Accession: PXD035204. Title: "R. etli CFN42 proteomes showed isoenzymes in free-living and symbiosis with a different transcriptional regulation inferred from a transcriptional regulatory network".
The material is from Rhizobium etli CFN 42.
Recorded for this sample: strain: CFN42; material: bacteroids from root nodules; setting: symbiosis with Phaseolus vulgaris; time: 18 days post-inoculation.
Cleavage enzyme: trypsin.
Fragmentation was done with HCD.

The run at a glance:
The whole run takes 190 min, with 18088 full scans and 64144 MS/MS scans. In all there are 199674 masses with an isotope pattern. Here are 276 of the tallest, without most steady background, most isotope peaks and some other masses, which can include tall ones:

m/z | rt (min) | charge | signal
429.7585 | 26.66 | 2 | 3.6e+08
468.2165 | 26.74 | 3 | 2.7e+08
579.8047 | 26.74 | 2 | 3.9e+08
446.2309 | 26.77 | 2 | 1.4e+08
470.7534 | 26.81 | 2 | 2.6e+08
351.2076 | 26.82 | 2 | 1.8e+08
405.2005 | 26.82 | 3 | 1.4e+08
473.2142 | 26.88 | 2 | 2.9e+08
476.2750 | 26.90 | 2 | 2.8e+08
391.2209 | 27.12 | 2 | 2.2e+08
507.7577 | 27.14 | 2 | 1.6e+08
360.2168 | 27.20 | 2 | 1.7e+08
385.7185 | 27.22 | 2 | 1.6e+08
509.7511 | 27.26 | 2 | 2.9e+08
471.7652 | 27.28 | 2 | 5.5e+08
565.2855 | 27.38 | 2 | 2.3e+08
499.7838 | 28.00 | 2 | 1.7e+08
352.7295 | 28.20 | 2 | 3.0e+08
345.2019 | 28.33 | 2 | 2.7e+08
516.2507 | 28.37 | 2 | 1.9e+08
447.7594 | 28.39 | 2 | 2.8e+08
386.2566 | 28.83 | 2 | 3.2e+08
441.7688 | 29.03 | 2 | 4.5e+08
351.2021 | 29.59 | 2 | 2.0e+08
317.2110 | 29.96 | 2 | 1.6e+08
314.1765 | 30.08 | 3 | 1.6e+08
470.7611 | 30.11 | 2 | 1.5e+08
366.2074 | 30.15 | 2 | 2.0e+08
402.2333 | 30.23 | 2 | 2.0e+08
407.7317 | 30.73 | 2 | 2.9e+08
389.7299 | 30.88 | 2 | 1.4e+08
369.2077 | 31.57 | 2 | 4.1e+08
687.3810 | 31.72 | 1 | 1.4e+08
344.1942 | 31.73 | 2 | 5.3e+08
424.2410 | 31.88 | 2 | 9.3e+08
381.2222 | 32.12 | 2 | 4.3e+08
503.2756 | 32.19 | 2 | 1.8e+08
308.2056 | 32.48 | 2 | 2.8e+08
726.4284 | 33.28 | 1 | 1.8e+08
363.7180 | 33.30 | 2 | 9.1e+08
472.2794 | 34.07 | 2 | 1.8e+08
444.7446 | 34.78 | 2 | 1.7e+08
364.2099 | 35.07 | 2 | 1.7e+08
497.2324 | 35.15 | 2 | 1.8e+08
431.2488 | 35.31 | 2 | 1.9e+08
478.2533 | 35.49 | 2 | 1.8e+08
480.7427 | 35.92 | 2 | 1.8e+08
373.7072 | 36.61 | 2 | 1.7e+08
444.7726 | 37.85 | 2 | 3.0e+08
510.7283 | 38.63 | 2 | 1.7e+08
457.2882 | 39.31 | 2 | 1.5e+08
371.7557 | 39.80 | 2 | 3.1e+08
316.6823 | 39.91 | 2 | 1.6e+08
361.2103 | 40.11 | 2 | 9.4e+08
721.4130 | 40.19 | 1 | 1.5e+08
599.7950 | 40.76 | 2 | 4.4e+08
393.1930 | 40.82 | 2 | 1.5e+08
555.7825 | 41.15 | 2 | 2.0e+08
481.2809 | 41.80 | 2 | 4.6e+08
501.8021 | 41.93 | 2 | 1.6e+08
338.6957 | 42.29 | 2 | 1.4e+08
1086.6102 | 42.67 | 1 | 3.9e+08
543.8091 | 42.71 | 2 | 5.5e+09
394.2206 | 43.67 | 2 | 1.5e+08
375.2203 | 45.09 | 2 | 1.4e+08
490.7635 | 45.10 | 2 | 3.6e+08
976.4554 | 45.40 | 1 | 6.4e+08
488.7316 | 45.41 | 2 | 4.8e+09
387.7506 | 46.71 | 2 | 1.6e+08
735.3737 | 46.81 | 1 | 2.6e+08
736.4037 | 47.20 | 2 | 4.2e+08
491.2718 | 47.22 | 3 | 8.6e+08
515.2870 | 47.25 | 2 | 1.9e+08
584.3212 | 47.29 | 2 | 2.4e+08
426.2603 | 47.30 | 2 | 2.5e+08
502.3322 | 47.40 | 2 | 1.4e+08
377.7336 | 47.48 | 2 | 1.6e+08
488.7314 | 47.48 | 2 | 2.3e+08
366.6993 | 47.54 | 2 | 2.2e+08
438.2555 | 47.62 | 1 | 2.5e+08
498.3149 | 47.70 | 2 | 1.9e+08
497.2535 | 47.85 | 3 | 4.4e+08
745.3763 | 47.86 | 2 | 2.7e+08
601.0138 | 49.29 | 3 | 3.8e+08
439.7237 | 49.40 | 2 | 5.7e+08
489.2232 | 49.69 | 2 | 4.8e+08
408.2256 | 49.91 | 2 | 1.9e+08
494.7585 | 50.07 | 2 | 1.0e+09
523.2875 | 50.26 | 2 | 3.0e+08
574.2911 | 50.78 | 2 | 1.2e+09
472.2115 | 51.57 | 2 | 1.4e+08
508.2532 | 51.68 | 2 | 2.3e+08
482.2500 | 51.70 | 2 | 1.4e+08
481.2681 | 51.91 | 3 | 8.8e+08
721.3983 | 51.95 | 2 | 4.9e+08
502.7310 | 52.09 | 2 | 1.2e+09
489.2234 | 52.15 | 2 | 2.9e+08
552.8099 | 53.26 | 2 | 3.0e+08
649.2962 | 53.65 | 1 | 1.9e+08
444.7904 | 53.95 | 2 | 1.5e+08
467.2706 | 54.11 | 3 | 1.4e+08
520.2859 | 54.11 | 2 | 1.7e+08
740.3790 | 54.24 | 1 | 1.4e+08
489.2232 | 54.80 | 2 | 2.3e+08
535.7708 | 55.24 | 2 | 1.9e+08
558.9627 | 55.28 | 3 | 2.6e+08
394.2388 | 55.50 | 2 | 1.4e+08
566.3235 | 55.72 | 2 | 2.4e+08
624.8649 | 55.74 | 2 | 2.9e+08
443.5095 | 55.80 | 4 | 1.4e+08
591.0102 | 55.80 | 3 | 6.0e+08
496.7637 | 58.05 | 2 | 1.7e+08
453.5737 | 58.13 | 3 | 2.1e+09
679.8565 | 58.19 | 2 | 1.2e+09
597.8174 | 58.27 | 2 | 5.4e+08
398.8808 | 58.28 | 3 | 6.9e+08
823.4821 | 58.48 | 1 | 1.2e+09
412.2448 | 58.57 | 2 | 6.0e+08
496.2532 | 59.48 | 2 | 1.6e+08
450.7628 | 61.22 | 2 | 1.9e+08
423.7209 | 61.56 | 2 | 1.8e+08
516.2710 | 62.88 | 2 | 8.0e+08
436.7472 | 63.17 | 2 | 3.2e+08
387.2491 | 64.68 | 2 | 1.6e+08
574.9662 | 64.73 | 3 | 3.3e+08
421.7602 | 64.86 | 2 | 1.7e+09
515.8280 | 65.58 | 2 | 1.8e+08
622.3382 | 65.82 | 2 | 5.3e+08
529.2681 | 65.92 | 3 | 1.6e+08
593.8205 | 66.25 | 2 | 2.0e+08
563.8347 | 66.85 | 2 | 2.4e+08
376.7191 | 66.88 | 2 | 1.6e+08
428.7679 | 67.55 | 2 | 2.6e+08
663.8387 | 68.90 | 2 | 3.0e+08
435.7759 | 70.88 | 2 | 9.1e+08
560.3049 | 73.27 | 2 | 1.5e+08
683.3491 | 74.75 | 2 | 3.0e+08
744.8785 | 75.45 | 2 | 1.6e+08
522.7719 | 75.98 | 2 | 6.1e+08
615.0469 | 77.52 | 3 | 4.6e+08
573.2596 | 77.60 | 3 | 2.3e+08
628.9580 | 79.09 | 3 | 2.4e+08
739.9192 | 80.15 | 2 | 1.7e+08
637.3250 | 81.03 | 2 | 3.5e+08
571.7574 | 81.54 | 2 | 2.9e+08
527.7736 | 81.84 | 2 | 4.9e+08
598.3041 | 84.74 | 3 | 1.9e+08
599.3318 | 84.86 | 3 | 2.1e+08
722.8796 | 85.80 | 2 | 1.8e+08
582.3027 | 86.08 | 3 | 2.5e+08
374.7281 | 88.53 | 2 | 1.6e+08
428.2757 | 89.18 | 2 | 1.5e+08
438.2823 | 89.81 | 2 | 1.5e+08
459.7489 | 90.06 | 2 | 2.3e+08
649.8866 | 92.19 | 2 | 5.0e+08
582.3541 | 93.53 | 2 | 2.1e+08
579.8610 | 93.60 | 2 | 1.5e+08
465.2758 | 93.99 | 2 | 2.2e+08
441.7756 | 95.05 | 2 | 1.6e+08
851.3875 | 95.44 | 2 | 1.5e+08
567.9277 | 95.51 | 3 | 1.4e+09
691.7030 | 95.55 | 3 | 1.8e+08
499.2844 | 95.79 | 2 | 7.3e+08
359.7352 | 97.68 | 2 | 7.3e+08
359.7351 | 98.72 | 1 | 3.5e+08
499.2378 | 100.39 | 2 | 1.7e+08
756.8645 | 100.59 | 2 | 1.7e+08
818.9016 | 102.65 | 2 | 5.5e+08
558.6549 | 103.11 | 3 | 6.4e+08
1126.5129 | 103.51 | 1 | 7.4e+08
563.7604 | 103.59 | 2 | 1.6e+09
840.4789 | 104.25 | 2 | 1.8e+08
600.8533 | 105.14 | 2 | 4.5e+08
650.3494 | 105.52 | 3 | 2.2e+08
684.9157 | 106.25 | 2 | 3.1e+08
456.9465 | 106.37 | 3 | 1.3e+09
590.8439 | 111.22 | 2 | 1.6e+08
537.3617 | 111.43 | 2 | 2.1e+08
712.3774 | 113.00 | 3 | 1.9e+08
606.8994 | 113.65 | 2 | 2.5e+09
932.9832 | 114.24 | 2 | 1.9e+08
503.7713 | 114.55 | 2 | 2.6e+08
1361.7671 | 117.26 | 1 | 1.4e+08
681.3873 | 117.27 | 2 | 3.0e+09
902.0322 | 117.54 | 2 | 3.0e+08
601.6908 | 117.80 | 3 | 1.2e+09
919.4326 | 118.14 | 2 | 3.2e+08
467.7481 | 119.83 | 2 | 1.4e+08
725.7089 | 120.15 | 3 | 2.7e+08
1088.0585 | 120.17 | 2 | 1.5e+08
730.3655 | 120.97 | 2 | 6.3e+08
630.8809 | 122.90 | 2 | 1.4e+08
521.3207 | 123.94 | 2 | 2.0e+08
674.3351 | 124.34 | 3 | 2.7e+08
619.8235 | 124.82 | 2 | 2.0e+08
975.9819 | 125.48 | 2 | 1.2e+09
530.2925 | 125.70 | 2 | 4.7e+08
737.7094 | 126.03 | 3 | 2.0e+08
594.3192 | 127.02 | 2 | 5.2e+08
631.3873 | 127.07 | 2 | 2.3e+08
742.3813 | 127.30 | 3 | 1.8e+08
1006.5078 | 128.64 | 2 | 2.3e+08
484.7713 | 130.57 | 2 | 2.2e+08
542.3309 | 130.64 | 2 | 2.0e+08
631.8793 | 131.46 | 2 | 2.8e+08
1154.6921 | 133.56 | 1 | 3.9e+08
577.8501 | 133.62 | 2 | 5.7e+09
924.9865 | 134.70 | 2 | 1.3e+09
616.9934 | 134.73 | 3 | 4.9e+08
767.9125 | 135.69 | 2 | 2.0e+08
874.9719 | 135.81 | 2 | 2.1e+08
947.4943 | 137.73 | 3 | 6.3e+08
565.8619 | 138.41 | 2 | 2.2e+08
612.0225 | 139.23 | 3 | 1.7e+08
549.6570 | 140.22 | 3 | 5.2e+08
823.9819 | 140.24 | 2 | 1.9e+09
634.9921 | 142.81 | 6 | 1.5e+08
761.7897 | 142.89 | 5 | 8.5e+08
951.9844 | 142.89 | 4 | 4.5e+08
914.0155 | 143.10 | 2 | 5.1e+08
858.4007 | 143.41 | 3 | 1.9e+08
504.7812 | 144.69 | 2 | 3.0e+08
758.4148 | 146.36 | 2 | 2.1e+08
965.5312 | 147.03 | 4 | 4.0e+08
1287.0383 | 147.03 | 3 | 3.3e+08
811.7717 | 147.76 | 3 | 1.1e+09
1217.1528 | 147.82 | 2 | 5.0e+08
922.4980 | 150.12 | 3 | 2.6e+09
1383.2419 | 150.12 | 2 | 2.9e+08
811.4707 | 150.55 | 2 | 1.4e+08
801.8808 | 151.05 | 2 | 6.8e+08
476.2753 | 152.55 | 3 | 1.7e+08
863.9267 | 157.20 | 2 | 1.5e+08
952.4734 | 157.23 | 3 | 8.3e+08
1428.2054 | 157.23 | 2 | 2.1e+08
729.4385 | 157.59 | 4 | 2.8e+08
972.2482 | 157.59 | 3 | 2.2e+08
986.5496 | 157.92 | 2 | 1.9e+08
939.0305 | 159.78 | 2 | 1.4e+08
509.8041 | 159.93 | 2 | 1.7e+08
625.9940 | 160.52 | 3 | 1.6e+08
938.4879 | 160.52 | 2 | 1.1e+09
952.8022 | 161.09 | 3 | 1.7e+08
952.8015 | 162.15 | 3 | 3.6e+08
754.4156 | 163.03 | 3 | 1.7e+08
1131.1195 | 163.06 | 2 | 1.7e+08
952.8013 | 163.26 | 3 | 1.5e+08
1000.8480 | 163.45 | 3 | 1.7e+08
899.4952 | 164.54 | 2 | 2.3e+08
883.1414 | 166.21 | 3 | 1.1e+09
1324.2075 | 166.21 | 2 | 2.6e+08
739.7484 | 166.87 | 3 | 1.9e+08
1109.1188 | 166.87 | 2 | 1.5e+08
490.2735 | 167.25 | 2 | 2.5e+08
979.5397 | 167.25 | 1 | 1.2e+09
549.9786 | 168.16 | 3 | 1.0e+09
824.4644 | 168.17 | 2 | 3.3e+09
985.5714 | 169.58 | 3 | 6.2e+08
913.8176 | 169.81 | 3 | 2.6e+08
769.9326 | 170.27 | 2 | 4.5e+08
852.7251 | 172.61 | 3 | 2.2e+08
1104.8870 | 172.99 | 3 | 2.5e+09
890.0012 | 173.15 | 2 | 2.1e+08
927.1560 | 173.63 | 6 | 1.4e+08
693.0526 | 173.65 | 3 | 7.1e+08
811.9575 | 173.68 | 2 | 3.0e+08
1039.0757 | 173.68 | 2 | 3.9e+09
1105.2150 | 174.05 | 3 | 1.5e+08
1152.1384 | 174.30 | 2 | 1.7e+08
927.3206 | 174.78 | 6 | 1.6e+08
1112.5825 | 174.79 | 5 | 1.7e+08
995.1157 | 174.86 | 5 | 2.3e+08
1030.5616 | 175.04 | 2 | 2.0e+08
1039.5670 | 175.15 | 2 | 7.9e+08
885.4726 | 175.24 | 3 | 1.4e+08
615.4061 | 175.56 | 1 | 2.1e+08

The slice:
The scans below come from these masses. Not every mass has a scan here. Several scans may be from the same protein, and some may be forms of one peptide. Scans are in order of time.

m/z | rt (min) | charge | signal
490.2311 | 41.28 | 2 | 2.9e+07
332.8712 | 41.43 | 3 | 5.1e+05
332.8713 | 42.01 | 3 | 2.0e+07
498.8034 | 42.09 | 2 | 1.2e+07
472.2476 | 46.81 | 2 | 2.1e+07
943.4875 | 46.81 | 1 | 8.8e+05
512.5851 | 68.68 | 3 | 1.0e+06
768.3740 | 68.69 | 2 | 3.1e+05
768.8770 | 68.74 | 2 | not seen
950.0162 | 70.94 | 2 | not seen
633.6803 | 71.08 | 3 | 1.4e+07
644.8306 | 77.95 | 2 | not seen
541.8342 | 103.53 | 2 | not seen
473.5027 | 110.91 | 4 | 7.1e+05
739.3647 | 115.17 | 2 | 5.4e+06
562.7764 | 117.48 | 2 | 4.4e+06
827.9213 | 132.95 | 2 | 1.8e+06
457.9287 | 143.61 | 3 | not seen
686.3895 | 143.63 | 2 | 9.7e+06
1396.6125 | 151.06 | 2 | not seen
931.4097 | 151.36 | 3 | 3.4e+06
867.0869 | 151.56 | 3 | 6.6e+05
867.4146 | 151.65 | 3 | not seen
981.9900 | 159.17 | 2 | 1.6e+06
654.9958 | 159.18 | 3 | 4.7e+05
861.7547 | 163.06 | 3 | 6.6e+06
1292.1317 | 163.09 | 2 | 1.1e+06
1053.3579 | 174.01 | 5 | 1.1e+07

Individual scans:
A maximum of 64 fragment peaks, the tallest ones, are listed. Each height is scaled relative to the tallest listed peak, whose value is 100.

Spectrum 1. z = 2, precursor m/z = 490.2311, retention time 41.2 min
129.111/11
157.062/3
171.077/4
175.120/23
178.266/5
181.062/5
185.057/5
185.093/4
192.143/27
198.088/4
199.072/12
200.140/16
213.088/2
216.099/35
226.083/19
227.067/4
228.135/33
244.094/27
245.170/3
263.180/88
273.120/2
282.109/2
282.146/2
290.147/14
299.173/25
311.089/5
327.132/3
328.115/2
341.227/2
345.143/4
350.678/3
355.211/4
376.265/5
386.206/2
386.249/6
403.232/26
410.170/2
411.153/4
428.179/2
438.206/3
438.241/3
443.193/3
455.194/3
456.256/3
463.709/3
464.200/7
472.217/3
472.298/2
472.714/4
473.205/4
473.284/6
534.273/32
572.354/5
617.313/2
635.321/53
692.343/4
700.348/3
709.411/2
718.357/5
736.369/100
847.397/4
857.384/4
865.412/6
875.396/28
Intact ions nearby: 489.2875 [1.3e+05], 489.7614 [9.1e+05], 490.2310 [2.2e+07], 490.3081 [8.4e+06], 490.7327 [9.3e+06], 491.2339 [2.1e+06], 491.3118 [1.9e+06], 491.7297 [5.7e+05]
Sequences that fit:
- NETTMIDR [99%]
Source protein: Small ribosomal subunit protein uS7 (rpsG, Q2K9M0)
Fragment annotation:
736.369,y6
635.321,y5
216.099,a2
534.273,y4
244.094,b2
403.232,y3
175.120,y1
226.083,b2-H2O
290.147,y2
865.412,y7
718.357,y6-H2O
227.067,b2-NH3
345.143,b3
847.397,y7-H2O
327.132,b3-H2O
273.120,y2-NH3
386.206,y3-NH3
428.179,b4-H2O
328.115,b3-NH3
617.313,y5-H2O

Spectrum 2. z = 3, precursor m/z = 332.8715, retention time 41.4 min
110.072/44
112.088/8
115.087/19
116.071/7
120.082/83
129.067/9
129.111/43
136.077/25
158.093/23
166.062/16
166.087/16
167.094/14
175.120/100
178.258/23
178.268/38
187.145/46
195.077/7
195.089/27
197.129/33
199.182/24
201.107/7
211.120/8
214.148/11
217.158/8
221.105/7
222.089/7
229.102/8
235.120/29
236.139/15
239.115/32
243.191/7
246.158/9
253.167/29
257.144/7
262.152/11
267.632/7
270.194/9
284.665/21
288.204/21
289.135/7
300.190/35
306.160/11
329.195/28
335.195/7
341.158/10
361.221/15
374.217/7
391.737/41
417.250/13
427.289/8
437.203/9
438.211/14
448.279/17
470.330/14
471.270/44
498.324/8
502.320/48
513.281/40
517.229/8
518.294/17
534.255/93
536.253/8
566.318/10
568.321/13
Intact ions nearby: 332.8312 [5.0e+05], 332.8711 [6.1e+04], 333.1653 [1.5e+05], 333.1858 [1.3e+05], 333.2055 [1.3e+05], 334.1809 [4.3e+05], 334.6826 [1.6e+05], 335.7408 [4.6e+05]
Sequences that fit:
- TLIRPPSGR [98%]
Source protein: ATP-binding protein (RHE_CH01181, Q2KB00)
Fragment annotation:
175.120,y1
187.145,a2
391.737,y7 2+
513.281,y5
197.129,b2-H2O
158.093,y1-NH3
448.279,y8 2+
112.088,immonium R-NH3
257.144,y5 2+
335.195,y6 2+

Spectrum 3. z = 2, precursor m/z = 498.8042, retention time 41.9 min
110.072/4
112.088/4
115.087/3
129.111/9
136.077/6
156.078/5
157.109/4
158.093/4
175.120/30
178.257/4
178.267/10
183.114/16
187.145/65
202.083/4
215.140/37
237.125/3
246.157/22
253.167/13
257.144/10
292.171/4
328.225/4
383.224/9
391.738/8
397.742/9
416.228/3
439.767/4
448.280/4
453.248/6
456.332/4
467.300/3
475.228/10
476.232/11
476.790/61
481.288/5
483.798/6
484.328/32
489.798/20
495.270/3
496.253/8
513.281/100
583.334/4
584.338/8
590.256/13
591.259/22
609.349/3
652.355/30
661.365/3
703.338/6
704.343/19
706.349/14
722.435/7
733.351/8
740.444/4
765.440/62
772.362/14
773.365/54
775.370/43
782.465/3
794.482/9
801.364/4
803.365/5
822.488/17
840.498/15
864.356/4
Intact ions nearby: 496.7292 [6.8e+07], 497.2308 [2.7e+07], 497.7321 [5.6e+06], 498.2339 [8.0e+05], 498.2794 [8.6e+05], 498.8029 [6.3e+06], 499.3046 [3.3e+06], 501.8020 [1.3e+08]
Same neutral mass as scan 2, in a different charge state and at about the same time. Recurring here: that scan's y1, y5, y5 2+, y7 2+ and y8 2+.
Sequences that fit:
- TLIRPPSGR [99%]
Source protein: ATP-binding protein (RHE_CH01181, Q2KB00)
Fragment annotation:
513.281,y5
187.145,a2
765.440,y7-NH3
215.140,b2
484.328,b4
652.355,y6-NH3
175.120,y1
489.798,prec-H2O 2+
822.488,b8
257.144,y5 2+
383.224,y7-NH3 2+
496.253,y5-NH3
391.738,y7 2+
439.767,y8-NH3 2+
158.093,y1-NH3
112.088,immonium R-NH3
157.109,y1-H2O
448.280,y8 2+
456.332,a4
328.225,b3
467.300,b4-NH3
416.228,y4
495.270,y5-H2O
782.465,y7

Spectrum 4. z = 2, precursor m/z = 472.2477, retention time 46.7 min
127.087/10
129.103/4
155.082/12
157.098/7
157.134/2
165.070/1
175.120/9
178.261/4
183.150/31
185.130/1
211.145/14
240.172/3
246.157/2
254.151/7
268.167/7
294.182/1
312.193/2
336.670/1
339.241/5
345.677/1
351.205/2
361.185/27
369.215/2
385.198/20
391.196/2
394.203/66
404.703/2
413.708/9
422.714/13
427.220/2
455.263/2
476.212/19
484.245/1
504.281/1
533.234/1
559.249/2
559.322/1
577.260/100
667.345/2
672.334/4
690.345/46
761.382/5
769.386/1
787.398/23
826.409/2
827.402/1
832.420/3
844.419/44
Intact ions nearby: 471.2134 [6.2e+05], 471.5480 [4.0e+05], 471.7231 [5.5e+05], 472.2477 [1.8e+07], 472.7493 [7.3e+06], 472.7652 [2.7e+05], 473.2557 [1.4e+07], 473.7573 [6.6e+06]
Sequences that fit:
- VGPLTDGER [99%]
Source protein: ATP-binding protein (RHE_CH01181, Q2KB00)
Fragment annotation:
577.260,y5
394.203,y7 2+
690.345,y6
844.419,y8
183.150,PL-CO internal
361.185,y3
787.398,y7
385.198,y7-H2O 2+
476.212,y4
211.145,PL internal
422.714,y8 2+
155.082,GP internal
127.087,GP-CO internal
413.708,y8-H2O 2+
175.120,y1
254.151,b3
268.167,GPL internal
157.098,b2
672.334,y6-H2O
129.103,a2
559.249,y5-H2O
312.193,PLT internal
369.215,GPLT internal
427.220,PLTD internal
826.409,y8-H2O
294.182,PLT-H2O internal
345.677,y6 2+
336.670,y6-H2O 2+
484.245,PLTDG internal

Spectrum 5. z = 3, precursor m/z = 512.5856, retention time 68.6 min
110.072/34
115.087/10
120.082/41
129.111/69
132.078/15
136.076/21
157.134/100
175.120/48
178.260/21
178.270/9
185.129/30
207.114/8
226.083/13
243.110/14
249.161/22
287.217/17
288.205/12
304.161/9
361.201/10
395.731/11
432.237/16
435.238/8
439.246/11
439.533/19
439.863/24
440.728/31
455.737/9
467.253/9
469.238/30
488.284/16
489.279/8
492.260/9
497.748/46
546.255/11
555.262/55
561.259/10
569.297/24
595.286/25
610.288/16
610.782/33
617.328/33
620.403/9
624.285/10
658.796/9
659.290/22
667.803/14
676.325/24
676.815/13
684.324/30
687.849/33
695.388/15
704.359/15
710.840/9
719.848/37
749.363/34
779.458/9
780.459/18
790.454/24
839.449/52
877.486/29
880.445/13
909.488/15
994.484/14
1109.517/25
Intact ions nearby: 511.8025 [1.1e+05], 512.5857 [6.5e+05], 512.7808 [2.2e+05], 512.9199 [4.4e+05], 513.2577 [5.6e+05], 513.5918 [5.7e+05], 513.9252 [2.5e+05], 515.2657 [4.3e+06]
Sequences that fit:
- ALNQN[Deamidated]GGPVDHAWR [90%]
Source protein: Probable NTP pyrophosphohydrolase protein, MutT/nudix family (RHE_CH03050, Q2K5R9)
Fragment annotation:
157.134,a2
555.262,y10 2+
175.120,y1
497.748,y9 2+
110.072,immonium H
610.782,y11-NH3 2+
440.728,y7 2+
469.238,y8 2+
185.129,b2
684.324,y5
1109.517,y10
569.297,y4
610.288,y11-H2O 2+
432.237,y3
667.803,y12-NH3 2+
243.110,NQ internal
994.484,y9
880.445,y7
546.255,y10-H2O 2+
361.201,y2

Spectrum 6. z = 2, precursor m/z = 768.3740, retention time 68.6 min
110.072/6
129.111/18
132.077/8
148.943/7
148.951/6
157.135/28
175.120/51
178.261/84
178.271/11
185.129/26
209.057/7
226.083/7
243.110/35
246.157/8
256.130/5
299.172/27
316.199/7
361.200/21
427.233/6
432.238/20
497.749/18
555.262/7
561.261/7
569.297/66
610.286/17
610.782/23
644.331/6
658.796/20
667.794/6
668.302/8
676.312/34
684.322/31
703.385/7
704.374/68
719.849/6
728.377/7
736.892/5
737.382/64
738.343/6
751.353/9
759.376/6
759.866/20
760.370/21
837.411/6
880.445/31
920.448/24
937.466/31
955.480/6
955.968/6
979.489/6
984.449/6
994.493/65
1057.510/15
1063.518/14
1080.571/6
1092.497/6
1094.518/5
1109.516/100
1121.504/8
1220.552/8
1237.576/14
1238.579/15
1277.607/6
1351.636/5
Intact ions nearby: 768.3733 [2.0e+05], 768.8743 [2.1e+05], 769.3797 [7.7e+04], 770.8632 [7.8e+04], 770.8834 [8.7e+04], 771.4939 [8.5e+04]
Same neutral mass as scan 5, at another charge and at about the same time. Shared peaks include that scan's y3, y4, y5, y7, y9, y9 2+, y10 and y10 2+.
Sequences that fit:
- ALNQN[Deamidated]GGPVDHAWR [99%]
Source protein: Probable NTP pyrophosphohydrolase protein, MutT/nudix family (RHE_CH03050, Q2K5R9)
Fragment annotation:
1109.516,y10
569.297,y4
994.493,y9
175.120,y1
243.110,NQ internal
676.312,y12 2+
684.322,y5
937.466,y8
880.445,y7
157.135,a2
299.172,b3
185.129,b2
920.448,y8-NH3
610.782,y11-NH3 2+
760.370,prec-NH3 2+ M+1
361.200,y2
759.866,prec-NH3 2+
432.238,y3
497.749,y9 2+
610.286,y11-H2O 2+
1238.579,y11 M+1
1237.576,y11
1220.552,y11-NH3
555.262,y10 2+
759.376,prec-H2O 2+
1092.497,y10-NH3
667.794,y12-NH3 2+
427.233,b4
110.072,immonium H

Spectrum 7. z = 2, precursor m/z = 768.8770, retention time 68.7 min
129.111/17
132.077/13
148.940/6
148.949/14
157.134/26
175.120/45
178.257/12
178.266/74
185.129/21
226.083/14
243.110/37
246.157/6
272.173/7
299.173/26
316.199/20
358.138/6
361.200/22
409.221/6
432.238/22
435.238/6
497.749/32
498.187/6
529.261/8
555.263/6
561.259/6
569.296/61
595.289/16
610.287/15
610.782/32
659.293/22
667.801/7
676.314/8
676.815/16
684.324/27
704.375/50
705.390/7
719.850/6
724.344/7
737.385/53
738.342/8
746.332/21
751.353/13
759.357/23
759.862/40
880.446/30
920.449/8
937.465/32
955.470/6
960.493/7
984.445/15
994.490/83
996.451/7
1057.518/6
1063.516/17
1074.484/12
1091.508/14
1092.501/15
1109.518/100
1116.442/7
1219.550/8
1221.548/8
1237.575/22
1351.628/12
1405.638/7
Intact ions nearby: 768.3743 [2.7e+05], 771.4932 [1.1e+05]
Sequences that fit:
- ALNQN[Deamidated]GGPVDHAWR picked at isotope +1 [90%]
Source protein: Probable NTP pyrophosphohydrolase protein, MutT/nudix family (RHE_CH03050, Q2K5R9)
Fragment annotation:
1109.518,y10
994.490,y9
569.296,y4
175.120,y1
759.862,prec-NH3 2+
243.110,NQ internal
497.749,y9 2+
937.465,y8
610.782,y11-NH3 2+
880.446,y7
684.324,y5
157.134,a2
299.173,b3
432.238,y3
1237.575,y11
361.200,y2
185.129,b2
676.815,y12 2+ M+1
610.287,y11-H2O 2+
1092.501,y10-H2O M+1
1091.508,y10-H2O
1351.628,y12
676.314,y12 2+
920.449,y8-NH3
724.344,y13-NH3 2+
667.801,y12-NH3 2+
358.138,NQN[Deamidated] internal
555.263,y10 2+
409.221,b4-H2O

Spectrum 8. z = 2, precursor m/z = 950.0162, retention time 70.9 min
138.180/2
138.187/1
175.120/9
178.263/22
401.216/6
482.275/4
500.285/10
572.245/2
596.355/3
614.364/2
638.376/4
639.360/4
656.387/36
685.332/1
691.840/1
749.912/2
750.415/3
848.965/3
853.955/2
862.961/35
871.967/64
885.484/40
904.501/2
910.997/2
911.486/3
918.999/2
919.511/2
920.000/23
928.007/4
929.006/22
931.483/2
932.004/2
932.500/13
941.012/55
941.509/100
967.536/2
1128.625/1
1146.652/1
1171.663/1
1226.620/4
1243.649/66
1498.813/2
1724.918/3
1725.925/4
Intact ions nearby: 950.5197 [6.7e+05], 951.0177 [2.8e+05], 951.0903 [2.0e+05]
Sequences that fit:
- RVGGATYQVPVDVRPER [90%]
Source protein: Small ribosomal subunit protein uS7 (rpsG, Q2K9M0)
Fragment annotation:
941.509,prec-NH3 2+
1243.649,b12
871.967,y16 2+
941.012,prec-H2O 2+
656.387,y5
862.961,b16 2+
932.500,b9
175.120,y1
401.216,y3
1226.620,b12-NH3
1725.925,b16 M+1
639.360,y5-NH3
638.376,y5-H2O
482.275,VRPE internal
1724.918,b16
750.415,b14 2+ M+1
853.955,b16-H2O 2+
749.912,b14 2+
1498.813,b14
967.536,y8
904.501,a9
1128.625,b11

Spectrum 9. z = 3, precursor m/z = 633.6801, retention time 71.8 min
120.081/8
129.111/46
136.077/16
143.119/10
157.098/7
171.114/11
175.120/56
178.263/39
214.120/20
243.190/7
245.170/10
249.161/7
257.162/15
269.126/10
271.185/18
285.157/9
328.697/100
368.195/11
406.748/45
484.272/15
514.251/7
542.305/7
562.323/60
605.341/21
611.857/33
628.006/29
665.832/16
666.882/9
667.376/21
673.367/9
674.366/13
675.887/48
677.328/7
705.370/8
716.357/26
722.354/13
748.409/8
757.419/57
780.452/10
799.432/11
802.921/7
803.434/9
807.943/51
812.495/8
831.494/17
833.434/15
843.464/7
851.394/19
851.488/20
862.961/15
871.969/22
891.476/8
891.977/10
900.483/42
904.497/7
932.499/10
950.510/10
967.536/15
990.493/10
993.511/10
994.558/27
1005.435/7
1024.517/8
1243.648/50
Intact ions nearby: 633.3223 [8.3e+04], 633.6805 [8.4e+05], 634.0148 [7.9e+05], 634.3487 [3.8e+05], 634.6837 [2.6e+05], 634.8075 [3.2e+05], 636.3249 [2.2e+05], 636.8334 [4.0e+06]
Sequences that fit:
- VGGATYQVPVDVRPERR [99%]
Source protein: Small ribosomal subunit protein uS7 (rpsG, Q2K9M0)
Fragment annotation:
562.323,y9 2+
757.419,y12 2+
175.120,y1
807.943,y13 2+
675.887,y11 2+
406.748,y6 2+
900.483,y16 2+
611.857,y10 2+
628.006,prec-NH3 3+
871.969,y15 2+
667.376,y11-NH3 2+
214.120,b3
136.077,immonium Y
257.162,a4
862.961,b16 2+
799.432,y13-NH3 2+
368.195,b5-H2O
891.977,y16-NH3 2+
285.157,b4
666.882,y11-H2O 2+
812.495,y6
748.409,y12-H2O 2+
891.476,y16-H2O 2+
843.464,y14 2+
157.098,b2
677.328,b7

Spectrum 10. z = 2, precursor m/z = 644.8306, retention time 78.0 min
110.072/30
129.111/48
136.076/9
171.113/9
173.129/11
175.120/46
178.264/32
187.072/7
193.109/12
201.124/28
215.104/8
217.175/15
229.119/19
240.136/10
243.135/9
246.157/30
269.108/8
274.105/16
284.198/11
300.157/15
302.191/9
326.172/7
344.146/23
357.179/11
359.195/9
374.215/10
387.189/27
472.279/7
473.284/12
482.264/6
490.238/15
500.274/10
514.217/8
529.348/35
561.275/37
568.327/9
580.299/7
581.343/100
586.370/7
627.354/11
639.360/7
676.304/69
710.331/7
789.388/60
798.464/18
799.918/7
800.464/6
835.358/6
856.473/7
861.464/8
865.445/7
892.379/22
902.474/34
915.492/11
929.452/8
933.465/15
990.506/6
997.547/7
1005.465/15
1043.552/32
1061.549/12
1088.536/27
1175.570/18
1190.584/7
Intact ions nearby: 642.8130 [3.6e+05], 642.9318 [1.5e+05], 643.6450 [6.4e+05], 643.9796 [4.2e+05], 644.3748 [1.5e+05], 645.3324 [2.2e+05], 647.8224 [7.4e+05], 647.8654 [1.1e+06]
Sequences that fit:
- LSGELLDASNNR [99%]
Source protein: Small ribosomal subunit protein uS7 (rpsG, Q2K9M0)
Fragment annotation:
676.304,y6
789.388,y7
175.120,y1
561.275,y5
902.474,y8
201.124,b2
1088.536,y10
387.189,b4
1175.570,y11
274.105,SGE internal
490.238,y4
173.129,a2
240.136,b3-H2O
500.274,b5
359.195,a4
472.279,a5
482.264,b5-H2O
Likely interfering peptide: VEAEQM[Oxidation]IVQAR/2 at m/z 645.33, with b2 229.119, y2 246.157, b3 300.157, y3 374.215, y4 473.284, y5 586.370, y7 861.464, y8 990.506, y9 1061.549, y10 1190.584

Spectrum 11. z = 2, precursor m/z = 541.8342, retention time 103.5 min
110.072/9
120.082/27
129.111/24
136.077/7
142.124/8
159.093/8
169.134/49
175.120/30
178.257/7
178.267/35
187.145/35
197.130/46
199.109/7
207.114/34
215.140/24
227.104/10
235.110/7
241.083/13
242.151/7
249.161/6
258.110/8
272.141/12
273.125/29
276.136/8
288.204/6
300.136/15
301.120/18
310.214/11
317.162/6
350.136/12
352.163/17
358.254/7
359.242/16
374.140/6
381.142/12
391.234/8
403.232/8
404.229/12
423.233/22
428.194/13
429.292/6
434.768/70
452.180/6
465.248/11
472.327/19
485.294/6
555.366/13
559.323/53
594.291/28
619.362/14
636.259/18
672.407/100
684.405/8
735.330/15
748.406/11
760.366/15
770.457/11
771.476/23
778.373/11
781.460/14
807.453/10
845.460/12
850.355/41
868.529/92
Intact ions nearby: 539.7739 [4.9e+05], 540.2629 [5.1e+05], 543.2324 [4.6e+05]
Sequences that fit:
- ITPVLGVVER [99%]
Source protein: Probable NTP pyrophosphohydrolase protein, MutT/nudix family (RHE_CH03050, Q2K5R9)
Fragment annotation:
672.407,y6
868.529,y8
434.768,y8 2+
559.323,y5
197.130,b2-H2O
187.145,a2
175.120,y1
215.140,b2
771.476,y7
310.214,PVL internal
403.232,y3
485.294,y9 2+
Likely interfering peptide: VDHIEPSPEM[Oxidation]LALR/3 at m/z 541.61, with y2 288.204, b3 352.163, y3 359.242, b4 465.248, y4 472.327, b5 594.291, y5 619.362, y6 748.406, b7 778.373, y7 845.460

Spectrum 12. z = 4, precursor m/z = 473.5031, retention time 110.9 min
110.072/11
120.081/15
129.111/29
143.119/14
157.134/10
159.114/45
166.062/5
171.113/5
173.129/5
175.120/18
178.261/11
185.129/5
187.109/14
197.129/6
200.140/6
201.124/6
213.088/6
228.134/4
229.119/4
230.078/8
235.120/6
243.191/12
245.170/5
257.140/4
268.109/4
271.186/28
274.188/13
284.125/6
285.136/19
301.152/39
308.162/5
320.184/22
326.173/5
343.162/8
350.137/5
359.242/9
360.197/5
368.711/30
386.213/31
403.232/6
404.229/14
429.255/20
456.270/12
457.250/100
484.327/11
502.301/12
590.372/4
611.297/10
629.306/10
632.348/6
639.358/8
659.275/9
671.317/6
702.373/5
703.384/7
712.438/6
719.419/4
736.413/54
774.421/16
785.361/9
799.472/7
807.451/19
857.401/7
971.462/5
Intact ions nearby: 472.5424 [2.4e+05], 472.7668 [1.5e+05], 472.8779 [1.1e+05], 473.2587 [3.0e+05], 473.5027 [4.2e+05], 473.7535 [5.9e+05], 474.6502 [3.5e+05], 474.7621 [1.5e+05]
Sequences that fit:
- SVFHSALDNIAPHVEVR [99%]
Source protein: Small ribosomal subunit protein uS7 (rpsG, Q2K9M0)
Fragment annotation:
736.413,y6
159.114,a2
368.711,y6 2+
320.184,y5 2+
807.451,y7
175.120,y1
120.081,immonium F
404.229,y7 2+
187.109,b2
274.188,y2
502.301,y4
110.072,immonium H
611.297,b6-H2O
629.306,b6
639.358,y5
343.162,LDN internal
403.232,y3
360.197,y6-NH3 2+
702.373,y13-NH3 2+
971.462,b9

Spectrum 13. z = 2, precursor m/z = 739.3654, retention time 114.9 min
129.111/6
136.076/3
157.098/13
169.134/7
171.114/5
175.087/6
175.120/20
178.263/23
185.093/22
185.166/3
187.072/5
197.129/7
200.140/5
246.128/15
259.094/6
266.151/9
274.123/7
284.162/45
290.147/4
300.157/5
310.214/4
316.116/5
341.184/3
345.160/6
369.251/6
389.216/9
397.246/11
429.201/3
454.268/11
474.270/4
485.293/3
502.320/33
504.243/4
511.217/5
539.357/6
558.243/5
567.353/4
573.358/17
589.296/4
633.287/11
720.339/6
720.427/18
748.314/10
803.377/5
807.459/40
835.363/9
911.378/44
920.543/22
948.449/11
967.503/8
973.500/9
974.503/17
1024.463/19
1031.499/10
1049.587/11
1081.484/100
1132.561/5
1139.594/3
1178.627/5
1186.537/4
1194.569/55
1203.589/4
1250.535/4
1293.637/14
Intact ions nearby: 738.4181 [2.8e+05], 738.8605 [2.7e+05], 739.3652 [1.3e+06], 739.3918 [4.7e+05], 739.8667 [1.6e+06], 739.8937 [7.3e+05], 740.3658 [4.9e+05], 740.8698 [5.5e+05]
Sequences that fit:
- SPVLGIYDEDVDR [99%]
Source protein: ATP-binding protein (RHE_CH01181, Q2KB00)
Fragment annotation:
1081.484,y9
1194.569,y10
284.162,b3
911.378,y7
185.093,b2
175.120,y1
1024.463,y8
1293.637,y11
157.098,a2
397.246,b4
633.287,y5
454.268,b5
748.314,y6
266.151,b3-H2O
389.216,y3
197.129,PV internal
169.134,PV-CO internal
369.251,a4
539.357,a6
171.114,LG internal
567.353,b6
504.243,y4
290.147,y2
310.214,PVL internal
136.076,immonium Y

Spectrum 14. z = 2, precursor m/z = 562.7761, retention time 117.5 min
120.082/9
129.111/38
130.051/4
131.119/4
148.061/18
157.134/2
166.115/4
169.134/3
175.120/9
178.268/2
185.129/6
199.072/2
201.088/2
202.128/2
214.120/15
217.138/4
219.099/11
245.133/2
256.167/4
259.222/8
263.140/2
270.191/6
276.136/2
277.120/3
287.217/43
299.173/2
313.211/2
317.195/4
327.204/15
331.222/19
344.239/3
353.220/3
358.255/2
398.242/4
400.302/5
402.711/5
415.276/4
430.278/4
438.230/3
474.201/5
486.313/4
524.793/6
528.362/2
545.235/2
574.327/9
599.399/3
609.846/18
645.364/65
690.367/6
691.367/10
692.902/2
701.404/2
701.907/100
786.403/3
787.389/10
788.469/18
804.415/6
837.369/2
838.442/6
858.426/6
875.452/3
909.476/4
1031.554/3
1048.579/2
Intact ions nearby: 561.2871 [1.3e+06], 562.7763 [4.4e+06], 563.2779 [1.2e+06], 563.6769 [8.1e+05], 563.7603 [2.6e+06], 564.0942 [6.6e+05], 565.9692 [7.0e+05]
Sequences that fit:
- ESAFEMLAAR [90%]
Source protein: ATP-binding protein (RHE_CH01181, Q2KB00)
Fragment annotation:
120.082,immonium F
175.120,y1
690.367,y6
317.195,y3
430.278,y4
199.072,b2-H2O

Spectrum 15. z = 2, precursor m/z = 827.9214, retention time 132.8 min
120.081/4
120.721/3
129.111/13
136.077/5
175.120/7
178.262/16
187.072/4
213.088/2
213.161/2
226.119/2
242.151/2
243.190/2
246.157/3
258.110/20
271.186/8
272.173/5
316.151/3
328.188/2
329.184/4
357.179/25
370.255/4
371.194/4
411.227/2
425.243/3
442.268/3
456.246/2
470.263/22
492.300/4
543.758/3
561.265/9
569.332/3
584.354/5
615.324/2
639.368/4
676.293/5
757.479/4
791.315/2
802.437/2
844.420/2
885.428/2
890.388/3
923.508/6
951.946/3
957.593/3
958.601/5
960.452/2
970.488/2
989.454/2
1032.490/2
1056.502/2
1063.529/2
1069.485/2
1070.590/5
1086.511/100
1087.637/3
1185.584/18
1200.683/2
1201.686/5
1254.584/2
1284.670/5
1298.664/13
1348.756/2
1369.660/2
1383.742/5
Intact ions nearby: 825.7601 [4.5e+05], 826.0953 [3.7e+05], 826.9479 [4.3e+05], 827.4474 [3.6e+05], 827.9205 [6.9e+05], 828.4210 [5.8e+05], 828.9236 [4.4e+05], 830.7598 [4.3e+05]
Sequences that fit:
- DAAVLVPVVDDGEEAR [99%]
Source protein: Probable NTP pyrophosphohydrolase protein, MutT/nudix family (RHE_CH03050, Q2K5R9)
Fragment annotation:
1086.511,y10
357.179,b4
470.263,b5
258.110,b3
1185.584,y11
1298.664,y12
561.265,y5
175.120,y1
676.293,y6
187.072,b2
329.184,a4
442.268,a5
543.758,y10 2+
246.157,y2
569.332,b6
890.388,y8
791.315,y7
213.161,VL internal
1069.485,y10-NH3
242.151,AAV internal
411.227,PVVD internal
989.454,y9

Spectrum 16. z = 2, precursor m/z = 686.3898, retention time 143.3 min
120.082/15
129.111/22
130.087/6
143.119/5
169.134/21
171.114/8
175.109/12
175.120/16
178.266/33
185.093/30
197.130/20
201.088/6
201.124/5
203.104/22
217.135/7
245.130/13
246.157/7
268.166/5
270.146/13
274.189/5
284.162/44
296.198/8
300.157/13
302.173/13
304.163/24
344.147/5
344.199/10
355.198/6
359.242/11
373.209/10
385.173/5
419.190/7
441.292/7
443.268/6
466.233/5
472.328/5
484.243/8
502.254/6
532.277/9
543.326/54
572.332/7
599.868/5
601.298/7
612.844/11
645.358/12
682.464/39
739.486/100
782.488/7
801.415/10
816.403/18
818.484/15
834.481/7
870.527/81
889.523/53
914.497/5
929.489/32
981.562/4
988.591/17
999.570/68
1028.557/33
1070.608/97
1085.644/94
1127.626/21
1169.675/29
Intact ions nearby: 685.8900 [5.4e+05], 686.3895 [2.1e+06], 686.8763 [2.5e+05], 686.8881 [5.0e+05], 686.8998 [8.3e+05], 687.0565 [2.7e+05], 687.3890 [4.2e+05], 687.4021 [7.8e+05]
Sequences that fit:
- TTVAEMGPLLLAR [99%]
Source protein: ATP-binding protein (RHE_CH01181, Q2KB00)
Fragment annotation:
739.486,y7
1070.608,y10
870.527,y8
999.570,y9
284.162,b3-H2O
682.464,y6
185.093,b2-H2O
1169.675,y11
203.104,b2
175.120,y1
302.173,b3
300.157,VAE internal
175.109,a2
359.242,y3
373.209,b4
171.114,VA internal
484.243,b5-H2O
246.157,y2
355.198,b4-H2O
201.088,AE internal
502.254,b5
268.166,GPL internal
201.124,TV internal
143.119,VA-CO internal
472.328,y4
981.562,y9-H2O

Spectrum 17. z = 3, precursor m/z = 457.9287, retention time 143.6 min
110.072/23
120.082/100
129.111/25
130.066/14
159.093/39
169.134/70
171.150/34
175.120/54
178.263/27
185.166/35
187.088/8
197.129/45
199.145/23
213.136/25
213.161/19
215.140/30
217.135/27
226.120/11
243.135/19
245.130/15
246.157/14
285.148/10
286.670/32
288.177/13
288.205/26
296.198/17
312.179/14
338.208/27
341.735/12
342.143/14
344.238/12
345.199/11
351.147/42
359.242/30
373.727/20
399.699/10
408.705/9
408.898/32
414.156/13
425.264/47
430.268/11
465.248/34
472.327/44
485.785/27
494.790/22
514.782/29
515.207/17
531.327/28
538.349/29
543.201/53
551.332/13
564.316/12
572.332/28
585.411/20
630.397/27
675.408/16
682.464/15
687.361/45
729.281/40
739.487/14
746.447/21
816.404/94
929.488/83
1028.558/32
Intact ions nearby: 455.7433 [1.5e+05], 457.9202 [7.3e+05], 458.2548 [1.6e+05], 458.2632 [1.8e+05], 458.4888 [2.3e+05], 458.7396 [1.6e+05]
Same neutral mass as scan 16, in a different charge state and at about the same time. The peaks in common include scan 16's y1, y2, y3, y4, y6 and y7.
Sequences that fit:
- TTVAEMGPLLLAR [90%]
Source protein: ATP-binding protein (RHE_CH01181, Q2KB00)
Fragment annotation:
175.120,y1
472.327,y4
359.242,y3
585.411,y5
682.464,y6
739.487,y7
246.157,y2
341.735,y6 2+
Likely interfering peptide: FPVVLEDFHIR/3 at m/z 457.92, with b2 245.130, y2 288.205, y3 425.264, y4 572.332, y5 687.361, y6 816.404, y7 929.488, y8 1028.558

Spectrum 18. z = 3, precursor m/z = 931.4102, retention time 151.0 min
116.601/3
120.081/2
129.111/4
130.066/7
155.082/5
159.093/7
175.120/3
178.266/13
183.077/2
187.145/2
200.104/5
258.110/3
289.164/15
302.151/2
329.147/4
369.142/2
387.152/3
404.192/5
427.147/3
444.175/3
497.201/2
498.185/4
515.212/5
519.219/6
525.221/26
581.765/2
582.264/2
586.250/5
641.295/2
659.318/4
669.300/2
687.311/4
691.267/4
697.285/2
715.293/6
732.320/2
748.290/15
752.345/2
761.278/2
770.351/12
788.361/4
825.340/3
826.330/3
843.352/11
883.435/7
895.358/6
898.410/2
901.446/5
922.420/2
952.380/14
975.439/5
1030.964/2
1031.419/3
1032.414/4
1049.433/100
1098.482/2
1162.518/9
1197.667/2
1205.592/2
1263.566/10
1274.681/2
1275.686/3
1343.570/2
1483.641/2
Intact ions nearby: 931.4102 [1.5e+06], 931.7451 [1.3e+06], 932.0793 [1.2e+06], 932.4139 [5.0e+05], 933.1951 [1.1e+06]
Sequences that fit:
- AQEDAAEQPGTTSGWTLPGFGGDDDNR [99%]
Source protein: ATP-binding protein (RHE_CH01181, Q2KB00)
Fragment annotation:
1049.433,y10
525.221,y10 2+
748.290,y7
289.164,y2
952.380,y9
843.352,b8
1263.566,y12
1162.518,y11
159.093,immonium W
715.293,b7
895.358,y8
519.219,y4
200.104,b2
404.192,y3
975.439,y19 2+
586.250,b6
515.212,b5
155.082,PG internal
329.147,b3
1032.414,y10-NH3
691.267,y6
498.185,b5-NH3
175.120,y1
258.110,QE internal
427.147,b4-NH3
444.175,b4
1031.419,y10-H2O
387.152,EDAA internal
825.340,b8-H2O
826.330,b8-NH3
697.285,b7-H2O
183.077,b2-NH3
1030.964,y20-NH3 2+
898.410,y17 2+
1343.570,b14
582.264,y11 2+ M+1
497.201,b5-H2O
302.151,PGF internal
581.765,y11 2+
120.081,immonium F
1098.482,b11

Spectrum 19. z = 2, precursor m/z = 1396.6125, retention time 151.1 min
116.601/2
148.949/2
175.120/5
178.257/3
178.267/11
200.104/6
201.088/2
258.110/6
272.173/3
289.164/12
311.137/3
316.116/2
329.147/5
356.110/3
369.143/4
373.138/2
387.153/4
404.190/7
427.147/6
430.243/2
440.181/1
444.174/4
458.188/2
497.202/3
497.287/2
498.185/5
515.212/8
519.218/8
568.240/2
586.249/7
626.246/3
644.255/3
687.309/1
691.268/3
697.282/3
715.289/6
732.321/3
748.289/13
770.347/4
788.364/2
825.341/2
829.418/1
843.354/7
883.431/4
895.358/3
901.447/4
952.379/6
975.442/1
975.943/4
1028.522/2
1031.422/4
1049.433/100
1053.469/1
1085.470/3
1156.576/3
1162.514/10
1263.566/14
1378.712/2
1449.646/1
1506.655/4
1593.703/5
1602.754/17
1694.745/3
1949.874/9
The same neutral mass as scan 18, in a different charge state and at about the same time. Recurring here: that scan's y6, y7, y8, y9, y10, y11, y12 and y19 2+.
Sequences that fit:
- AQEDAAEQPGTTSGWTLPGFGGDDDNR [99%]
Source protein: ATP-binding protein (RHE_CH01181, Q2KB00)
Fragment annotation:
1049.433,y10
1263.566,y12
748.289,y7
289.164,y2
1162.514,y11
1949.874,y19
515.212,b5
519.218,y4
586.249,b6
404.190,y3
843.354,b8
715.289,b7
258.110,QE internal
952.379,y9
427.147,b4-NH3
200.104,b2
498.185,b5-NH3
1593.703,y15
329.147,b3
175.120,y1
1506.655,y14
387.153,EDAA internal
444.174,b4
1031.422,y10-H2O
497.202,b5-H2O
691.268,y6
1694.745,y16
311.137,b3-H2O
895.358,y8
697.282,b7-H2O
568.240,b6-H2O
825.341,b8-H2O
373.138,QED internal
316.116,EDA internal
201.088,AE internal
1449.646,y13
975.442,y19 2+

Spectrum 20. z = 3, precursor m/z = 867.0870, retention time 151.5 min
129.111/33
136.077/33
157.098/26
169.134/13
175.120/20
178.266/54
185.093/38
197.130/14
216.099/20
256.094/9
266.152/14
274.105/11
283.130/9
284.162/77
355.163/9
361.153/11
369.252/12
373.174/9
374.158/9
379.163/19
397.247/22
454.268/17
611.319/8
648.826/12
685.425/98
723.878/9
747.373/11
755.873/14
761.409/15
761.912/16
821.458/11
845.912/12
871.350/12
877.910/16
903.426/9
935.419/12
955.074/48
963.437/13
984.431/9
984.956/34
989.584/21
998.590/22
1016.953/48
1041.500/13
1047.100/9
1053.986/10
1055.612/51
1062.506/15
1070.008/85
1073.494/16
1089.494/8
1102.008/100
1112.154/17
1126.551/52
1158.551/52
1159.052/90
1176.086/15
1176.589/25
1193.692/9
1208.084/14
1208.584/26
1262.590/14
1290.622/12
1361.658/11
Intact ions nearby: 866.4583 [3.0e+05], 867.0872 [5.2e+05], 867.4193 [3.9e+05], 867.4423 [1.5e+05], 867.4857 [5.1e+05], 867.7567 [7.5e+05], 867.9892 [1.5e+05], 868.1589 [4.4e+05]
Relative to scan 13, this peptide measures about 1121.52 Da heavier. The peaks in common include scan 13's b2, b3, b4, b5 and y1.
Sequences that fit:
- SPVLGIYDEDVDRESAFEM[Oxidation]LAAR [90%]
Source protein: ATP-binding protein (RHE_CH01181, Q2KB00)
Fragment annotation:
1102.008,y19 2+
1159.052,y20 2+ M+1
1070.008,y19-CH4SO 2+
284.162,b3
1126.551,y20-CH4SO 2+
1158.551,y20 2+
1016.953,y17 2+
185.093,b2
984.956,y17-CH4SO 2+
136.077,immonium Y
1208.584,y21 2+ M+1
157.098,a2
1176.589,y21-CH4SO 2+ M+1
397.247,b4
175.120,y1
454.268,b5
1073.494,y18 2+
877.910,y15 2+
1176.086,y21-CH4SO 2+
1208.084,y21 2+
266.152,b3-H2O
755.873,y13 2+
1041.500,y18-CH4SO 2+
845.912,y15-CH4SO 2+
369.252,a4
935.419,y16 2+
648.826,y11 2+
723.878,y13-CH4SO 2+
903.426,y16-CH4SO 2+

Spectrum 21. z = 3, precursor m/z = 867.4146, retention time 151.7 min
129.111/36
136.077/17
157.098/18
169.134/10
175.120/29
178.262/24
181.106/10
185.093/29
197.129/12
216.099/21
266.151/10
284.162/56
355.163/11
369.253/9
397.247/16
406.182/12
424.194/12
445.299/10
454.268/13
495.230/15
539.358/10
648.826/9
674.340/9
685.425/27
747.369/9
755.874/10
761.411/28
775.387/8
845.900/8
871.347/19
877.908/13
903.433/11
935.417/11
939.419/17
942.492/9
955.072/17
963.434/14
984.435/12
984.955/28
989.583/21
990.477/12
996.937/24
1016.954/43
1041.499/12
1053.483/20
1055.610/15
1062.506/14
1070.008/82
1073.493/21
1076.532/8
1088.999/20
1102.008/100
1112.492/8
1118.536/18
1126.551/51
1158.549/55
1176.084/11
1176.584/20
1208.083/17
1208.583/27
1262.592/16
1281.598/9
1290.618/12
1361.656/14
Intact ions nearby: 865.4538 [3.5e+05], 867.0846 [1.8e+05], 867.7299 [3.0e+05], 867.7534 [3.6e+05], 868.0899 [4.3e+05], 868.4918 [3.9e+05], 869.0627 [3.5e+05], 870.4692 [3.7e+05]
Sequences that fit:
- SPVLGIYDEDVDRESAFEM[Oxidation]LAAR picked at isotope +1 [90%]
Source protein: ATP-binding protein (RHE_CH01181, Q2KB00)
Fragment annotation:
1102.008,y19 2+
1070.008,y19-CH4SO 2+
284.162,b3
1158.549,y20 2+
1126.551,y20-CH4SO 2+
1016.954,y17 2+
175.120,y1
185.093,b2
984.955,y17-CH4SO 2+
1208.583,y21 2+ M+1
1073.493,y18 2+
1176.584,y21-CH4SO 2+ M+1
157.098,a2
136.077,immonium Y
1208.083,y21 2+
397.247,b4
454.268,b5
877.908,y15 2+
1041.499,y18-CH4SO 2+
1176.084,y21-CH4SO 2+
935.417,y16 2+
755.874,y13 2+
266.151,b3-H2O
369.253,a4
648.826,y11 2+

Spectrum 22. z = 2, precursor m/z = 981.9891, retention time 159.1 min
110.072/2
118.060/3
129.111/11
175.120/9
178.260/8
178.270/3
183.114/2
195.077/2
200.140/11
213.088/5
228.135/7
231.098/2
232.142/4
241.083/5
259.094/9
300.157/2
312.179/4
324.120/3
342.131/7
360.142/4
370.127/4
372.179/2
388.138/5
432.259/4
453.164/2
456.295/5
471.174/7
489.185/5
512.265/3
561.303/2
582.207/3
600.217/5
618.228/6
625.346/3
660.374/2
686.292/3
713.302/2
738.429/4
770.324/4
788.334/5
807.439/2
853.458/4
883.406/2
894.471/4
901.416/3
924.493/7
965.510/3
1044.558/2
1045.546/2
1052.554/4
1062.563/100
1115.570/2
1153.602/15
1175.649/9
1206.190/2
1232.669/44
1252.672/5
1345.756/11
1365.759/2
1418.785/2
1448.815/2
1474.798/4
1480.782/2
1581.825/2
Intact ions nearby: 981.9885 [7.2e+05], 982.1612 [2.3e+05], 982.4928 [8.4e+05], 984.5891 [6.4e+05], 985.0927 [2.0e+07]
Sequences that fit:
- ETEEEIGLPASFVETVGR [99%]
Source protein: Probable NTP pyrophosphohydrolase protein, MutT/nudix family (RHE_CH03050, Q2K5R9)
Fragment annotation:
1062.563,y10
1232.669,y12
1345.756,y13
1175.649,y11
259.094,EE internal
175.120,y1
471.174,b4-H2O
342.131,b3-H2O
618.228,b5
489.185,b4
788.334,b7
241.083,EE-H2O internal
213.088,b2-H2O
388.138,EEE internal
600.217,b5-H2O
370.127,EEE-H2O internal
1474.798,y14
360.142,b3
894.471,y8
770.324,b7-H2O
232.142,y2
432.259,y4
965.510,y9
901.416,b8
231.098,b2
807.439,y7
561.303,y5
883.406,b8-H2O
300.157,EIG internal
660.374,y6
1044.558,y10-H2O
1045.546,y10-NH3
713.302,b6-H2O
372.179,EEI internal

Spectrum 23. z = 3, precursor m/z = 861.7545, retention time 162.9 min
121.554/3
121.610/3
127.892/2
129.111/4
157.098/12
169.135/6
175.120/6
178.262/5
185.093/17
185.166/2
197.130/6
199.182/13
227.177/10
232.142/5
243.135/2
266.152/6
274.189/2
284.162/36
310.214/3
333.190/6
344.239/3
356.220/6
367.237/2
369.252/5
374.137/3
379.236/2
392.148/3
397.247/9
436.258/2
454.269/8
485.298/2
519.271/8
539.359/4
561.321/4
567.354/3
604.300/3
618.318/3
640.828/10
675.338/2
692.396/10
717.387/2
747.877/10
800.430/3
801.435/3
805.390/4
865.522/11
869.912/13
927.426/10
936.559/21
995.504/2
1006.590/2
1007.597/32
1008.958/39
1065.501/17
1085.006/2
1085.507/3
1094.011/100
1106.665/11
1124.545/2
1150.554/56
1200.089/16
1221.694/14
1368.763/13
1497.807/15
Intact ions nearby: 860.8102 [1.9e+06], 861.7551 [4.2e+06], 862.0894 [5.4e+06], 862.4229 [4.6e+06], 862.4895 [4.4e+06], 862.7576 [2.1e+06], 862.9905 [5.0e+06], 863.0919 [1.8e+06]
Compared with scan 20, the neutral mass is about 16.00 Da lighter. Shared peaks include that scan's b2, b3, b4, b5 and y1. Shifted by that mass, divided by the ion's charge: scan 20's y11 2+ to 640.828, y13 2+ to 747.877, y15 2+ to 869.912, y16 2+ to 927.426, y17 2+ to 1008.958.
Sequences that fit:
- SPVLGIYDEDVDRESAFEMLAAR [99%]
Source protein: ATP-binding protein (RHE_CH01181, Q2KB00)
Fragment annotation:
1094.011,y19 2+
1150.554,y20 2+
1008.958,y17 2+
284.162,b3
185.093,b2
1065.501,y18 2+
1200.089,y21 2+
869.912,y15 2+
157.098,a2
747.877,y13 2+
927.426,y16 2+
640.828,y11 2+
397.247,b4
454.269,b5
169.135,PV-CO internal
266.152,b3-H2O
197.130,PV internal
175.120,y1
369.252,a4
805.390,y14 2+
539.359,a6
561.321,y5
567.354,b6
1085.507,y19-NH3 2+
310.214,PVL internal
995.504,y9
436.258,b5-H2O
379.236,b4-H2O
367.237,PVLG internal
1085.006,y19-H2O 2+
1124.545,y10

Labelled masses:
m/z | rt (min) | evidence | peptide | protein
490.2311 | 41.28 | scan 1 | NETTMIDR | rpsG
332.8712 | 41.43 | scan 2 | TLIRPPSGR | ATP-binding protein (Q2KB00)
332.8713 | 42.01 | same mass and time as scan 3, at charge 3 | TLIRPPSGR | ATP-binding protein (Q2KB00)
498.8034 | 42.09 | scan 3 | TLIRPPSGR | ATP-binding protein (Q2KB00)
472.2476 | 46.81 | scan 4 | VGPLTDGER | ATP-binding protein (Q2KB00)
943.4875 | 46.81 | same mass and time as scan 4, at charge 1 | VGPLTDGER | ATP-binding protein (Q2KB00)
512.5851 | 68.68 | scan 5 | ALNQN[Deamidated]GGPVDHAWR | Probable NTP pyrophosphohydrolase protein, MutT/nudix family (Q2K5R9)
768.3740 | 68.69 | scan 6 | ALNQN[Deamidated]GGPVDHAWR | Probable NTP pyrophosphohydrolase protein, MutT/nudix family (Q2K5R9)
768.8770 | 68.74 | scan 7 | ALNQN[Deamidated]GGPVDHAWR picked at isotope +1 | Probable NTP pyrophosphohydrolase protein, MutT/nudix family (Q2K5R9)
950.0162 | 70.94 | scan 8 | RVGGATYQVPVDVRPER | rpsG
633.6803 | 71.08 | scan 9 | VGGATYQVPVDVRPERR | rpsG
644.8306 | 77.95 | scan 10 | LSGELLDASNNR | rpsG
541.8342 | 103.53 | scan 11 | ITPVLGVVER | Probable NTP pyrophosphohydrolase protein, MutT/nudix family (Q2K5R9)
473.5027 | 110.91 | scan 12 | SVFHSALDNIAPHVEVR | rpsG
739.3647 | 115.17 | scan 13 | SPVLGIYDEDVDR | ATP-binding protein (Q2KB00)
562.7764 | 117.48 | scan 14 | ESAFEMLAAR | ATP-binding protein (Q2KB00)
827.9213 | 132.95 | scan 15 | DAAVLVPVVDDGEEAR | Probable NTP pyrophosphohydrolase protein, MutT/nudix family (Q2K5R9)
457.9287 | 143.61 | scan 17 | TTVAEMGPLLLAR | ATP-binding protein (Q2KB00)
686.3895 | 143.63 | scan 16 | TTVAEMGPLLLAR | ATP-binding protein (Q2KB00)
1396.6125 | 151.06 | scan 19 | AQEDAAEQPGTTSGWTLPGFGGDDDNR | ATP-binding protein (Q2KB00)
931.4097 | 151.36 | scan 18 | AQEDAAEQPGTTSGWTLPGFGGDDDNR | ATP-binding protein (Q2KB00)
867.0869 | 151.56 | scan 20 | SPVLGIYDEDVDRESAFEM[Oxidation]LAAR | ATP-binding protein (Q2KB00)
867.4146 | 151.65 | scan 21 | SPVLGIYDEDVDRESAFEM[Oxidation]LAAR picked at isotope +1 | ATP-binding protein (Q2KB00)
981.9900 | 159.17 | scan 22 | ETEEEIGLPASFVETVGR | Probable NTP pyrophosphohydrolase protein, MutT/nudix family (Q2K5R9)
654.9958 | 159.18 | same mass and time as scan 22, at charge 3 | ETEEEIGLPASFVETVGR | Probable NTP pyrophosphohydrolase protein, MutT/nudix family (Q2K5R9)
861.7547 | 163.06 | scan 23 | SPVLGIYDEDVDRESAFEMLAAR | ATP-binding protein (Q2KB00)
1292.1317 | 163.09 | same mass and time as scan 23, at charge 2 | SPVLGIYDEDVDRESAFEMLAAR | ATP-binding protein (Q2KB00)
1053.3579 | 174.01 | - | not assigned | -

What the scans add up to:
- Scans 1, 8, 9, 10 and 12: 5 peptides of Small ribosomal subunit protein uS7 (rpsG, Q2K9M0). These scans cover residues 60-76, 79-96 and 112-131 of its 156 residues.
- Scans 2, 3, 4, 13, 14, 16, 17, 18, 19, 20, 21 and 23: 7 peptides of ATP-binding protein (RHE_CH01181, Q2KB00). These scans cover residues 118-130, 386-403, 410-432 and 445-471 of its 518 residues.
- Scans 5, 6, 7, 11, 15 and 22: 4 peptides of Probable NTP pyrophosphohydrolase protein, MutT/nudix family (RHE_CH03050, Q2K5R9). These scans cover residues 21-34, 56-71, 109-126 and 138-147 of its 216 residues.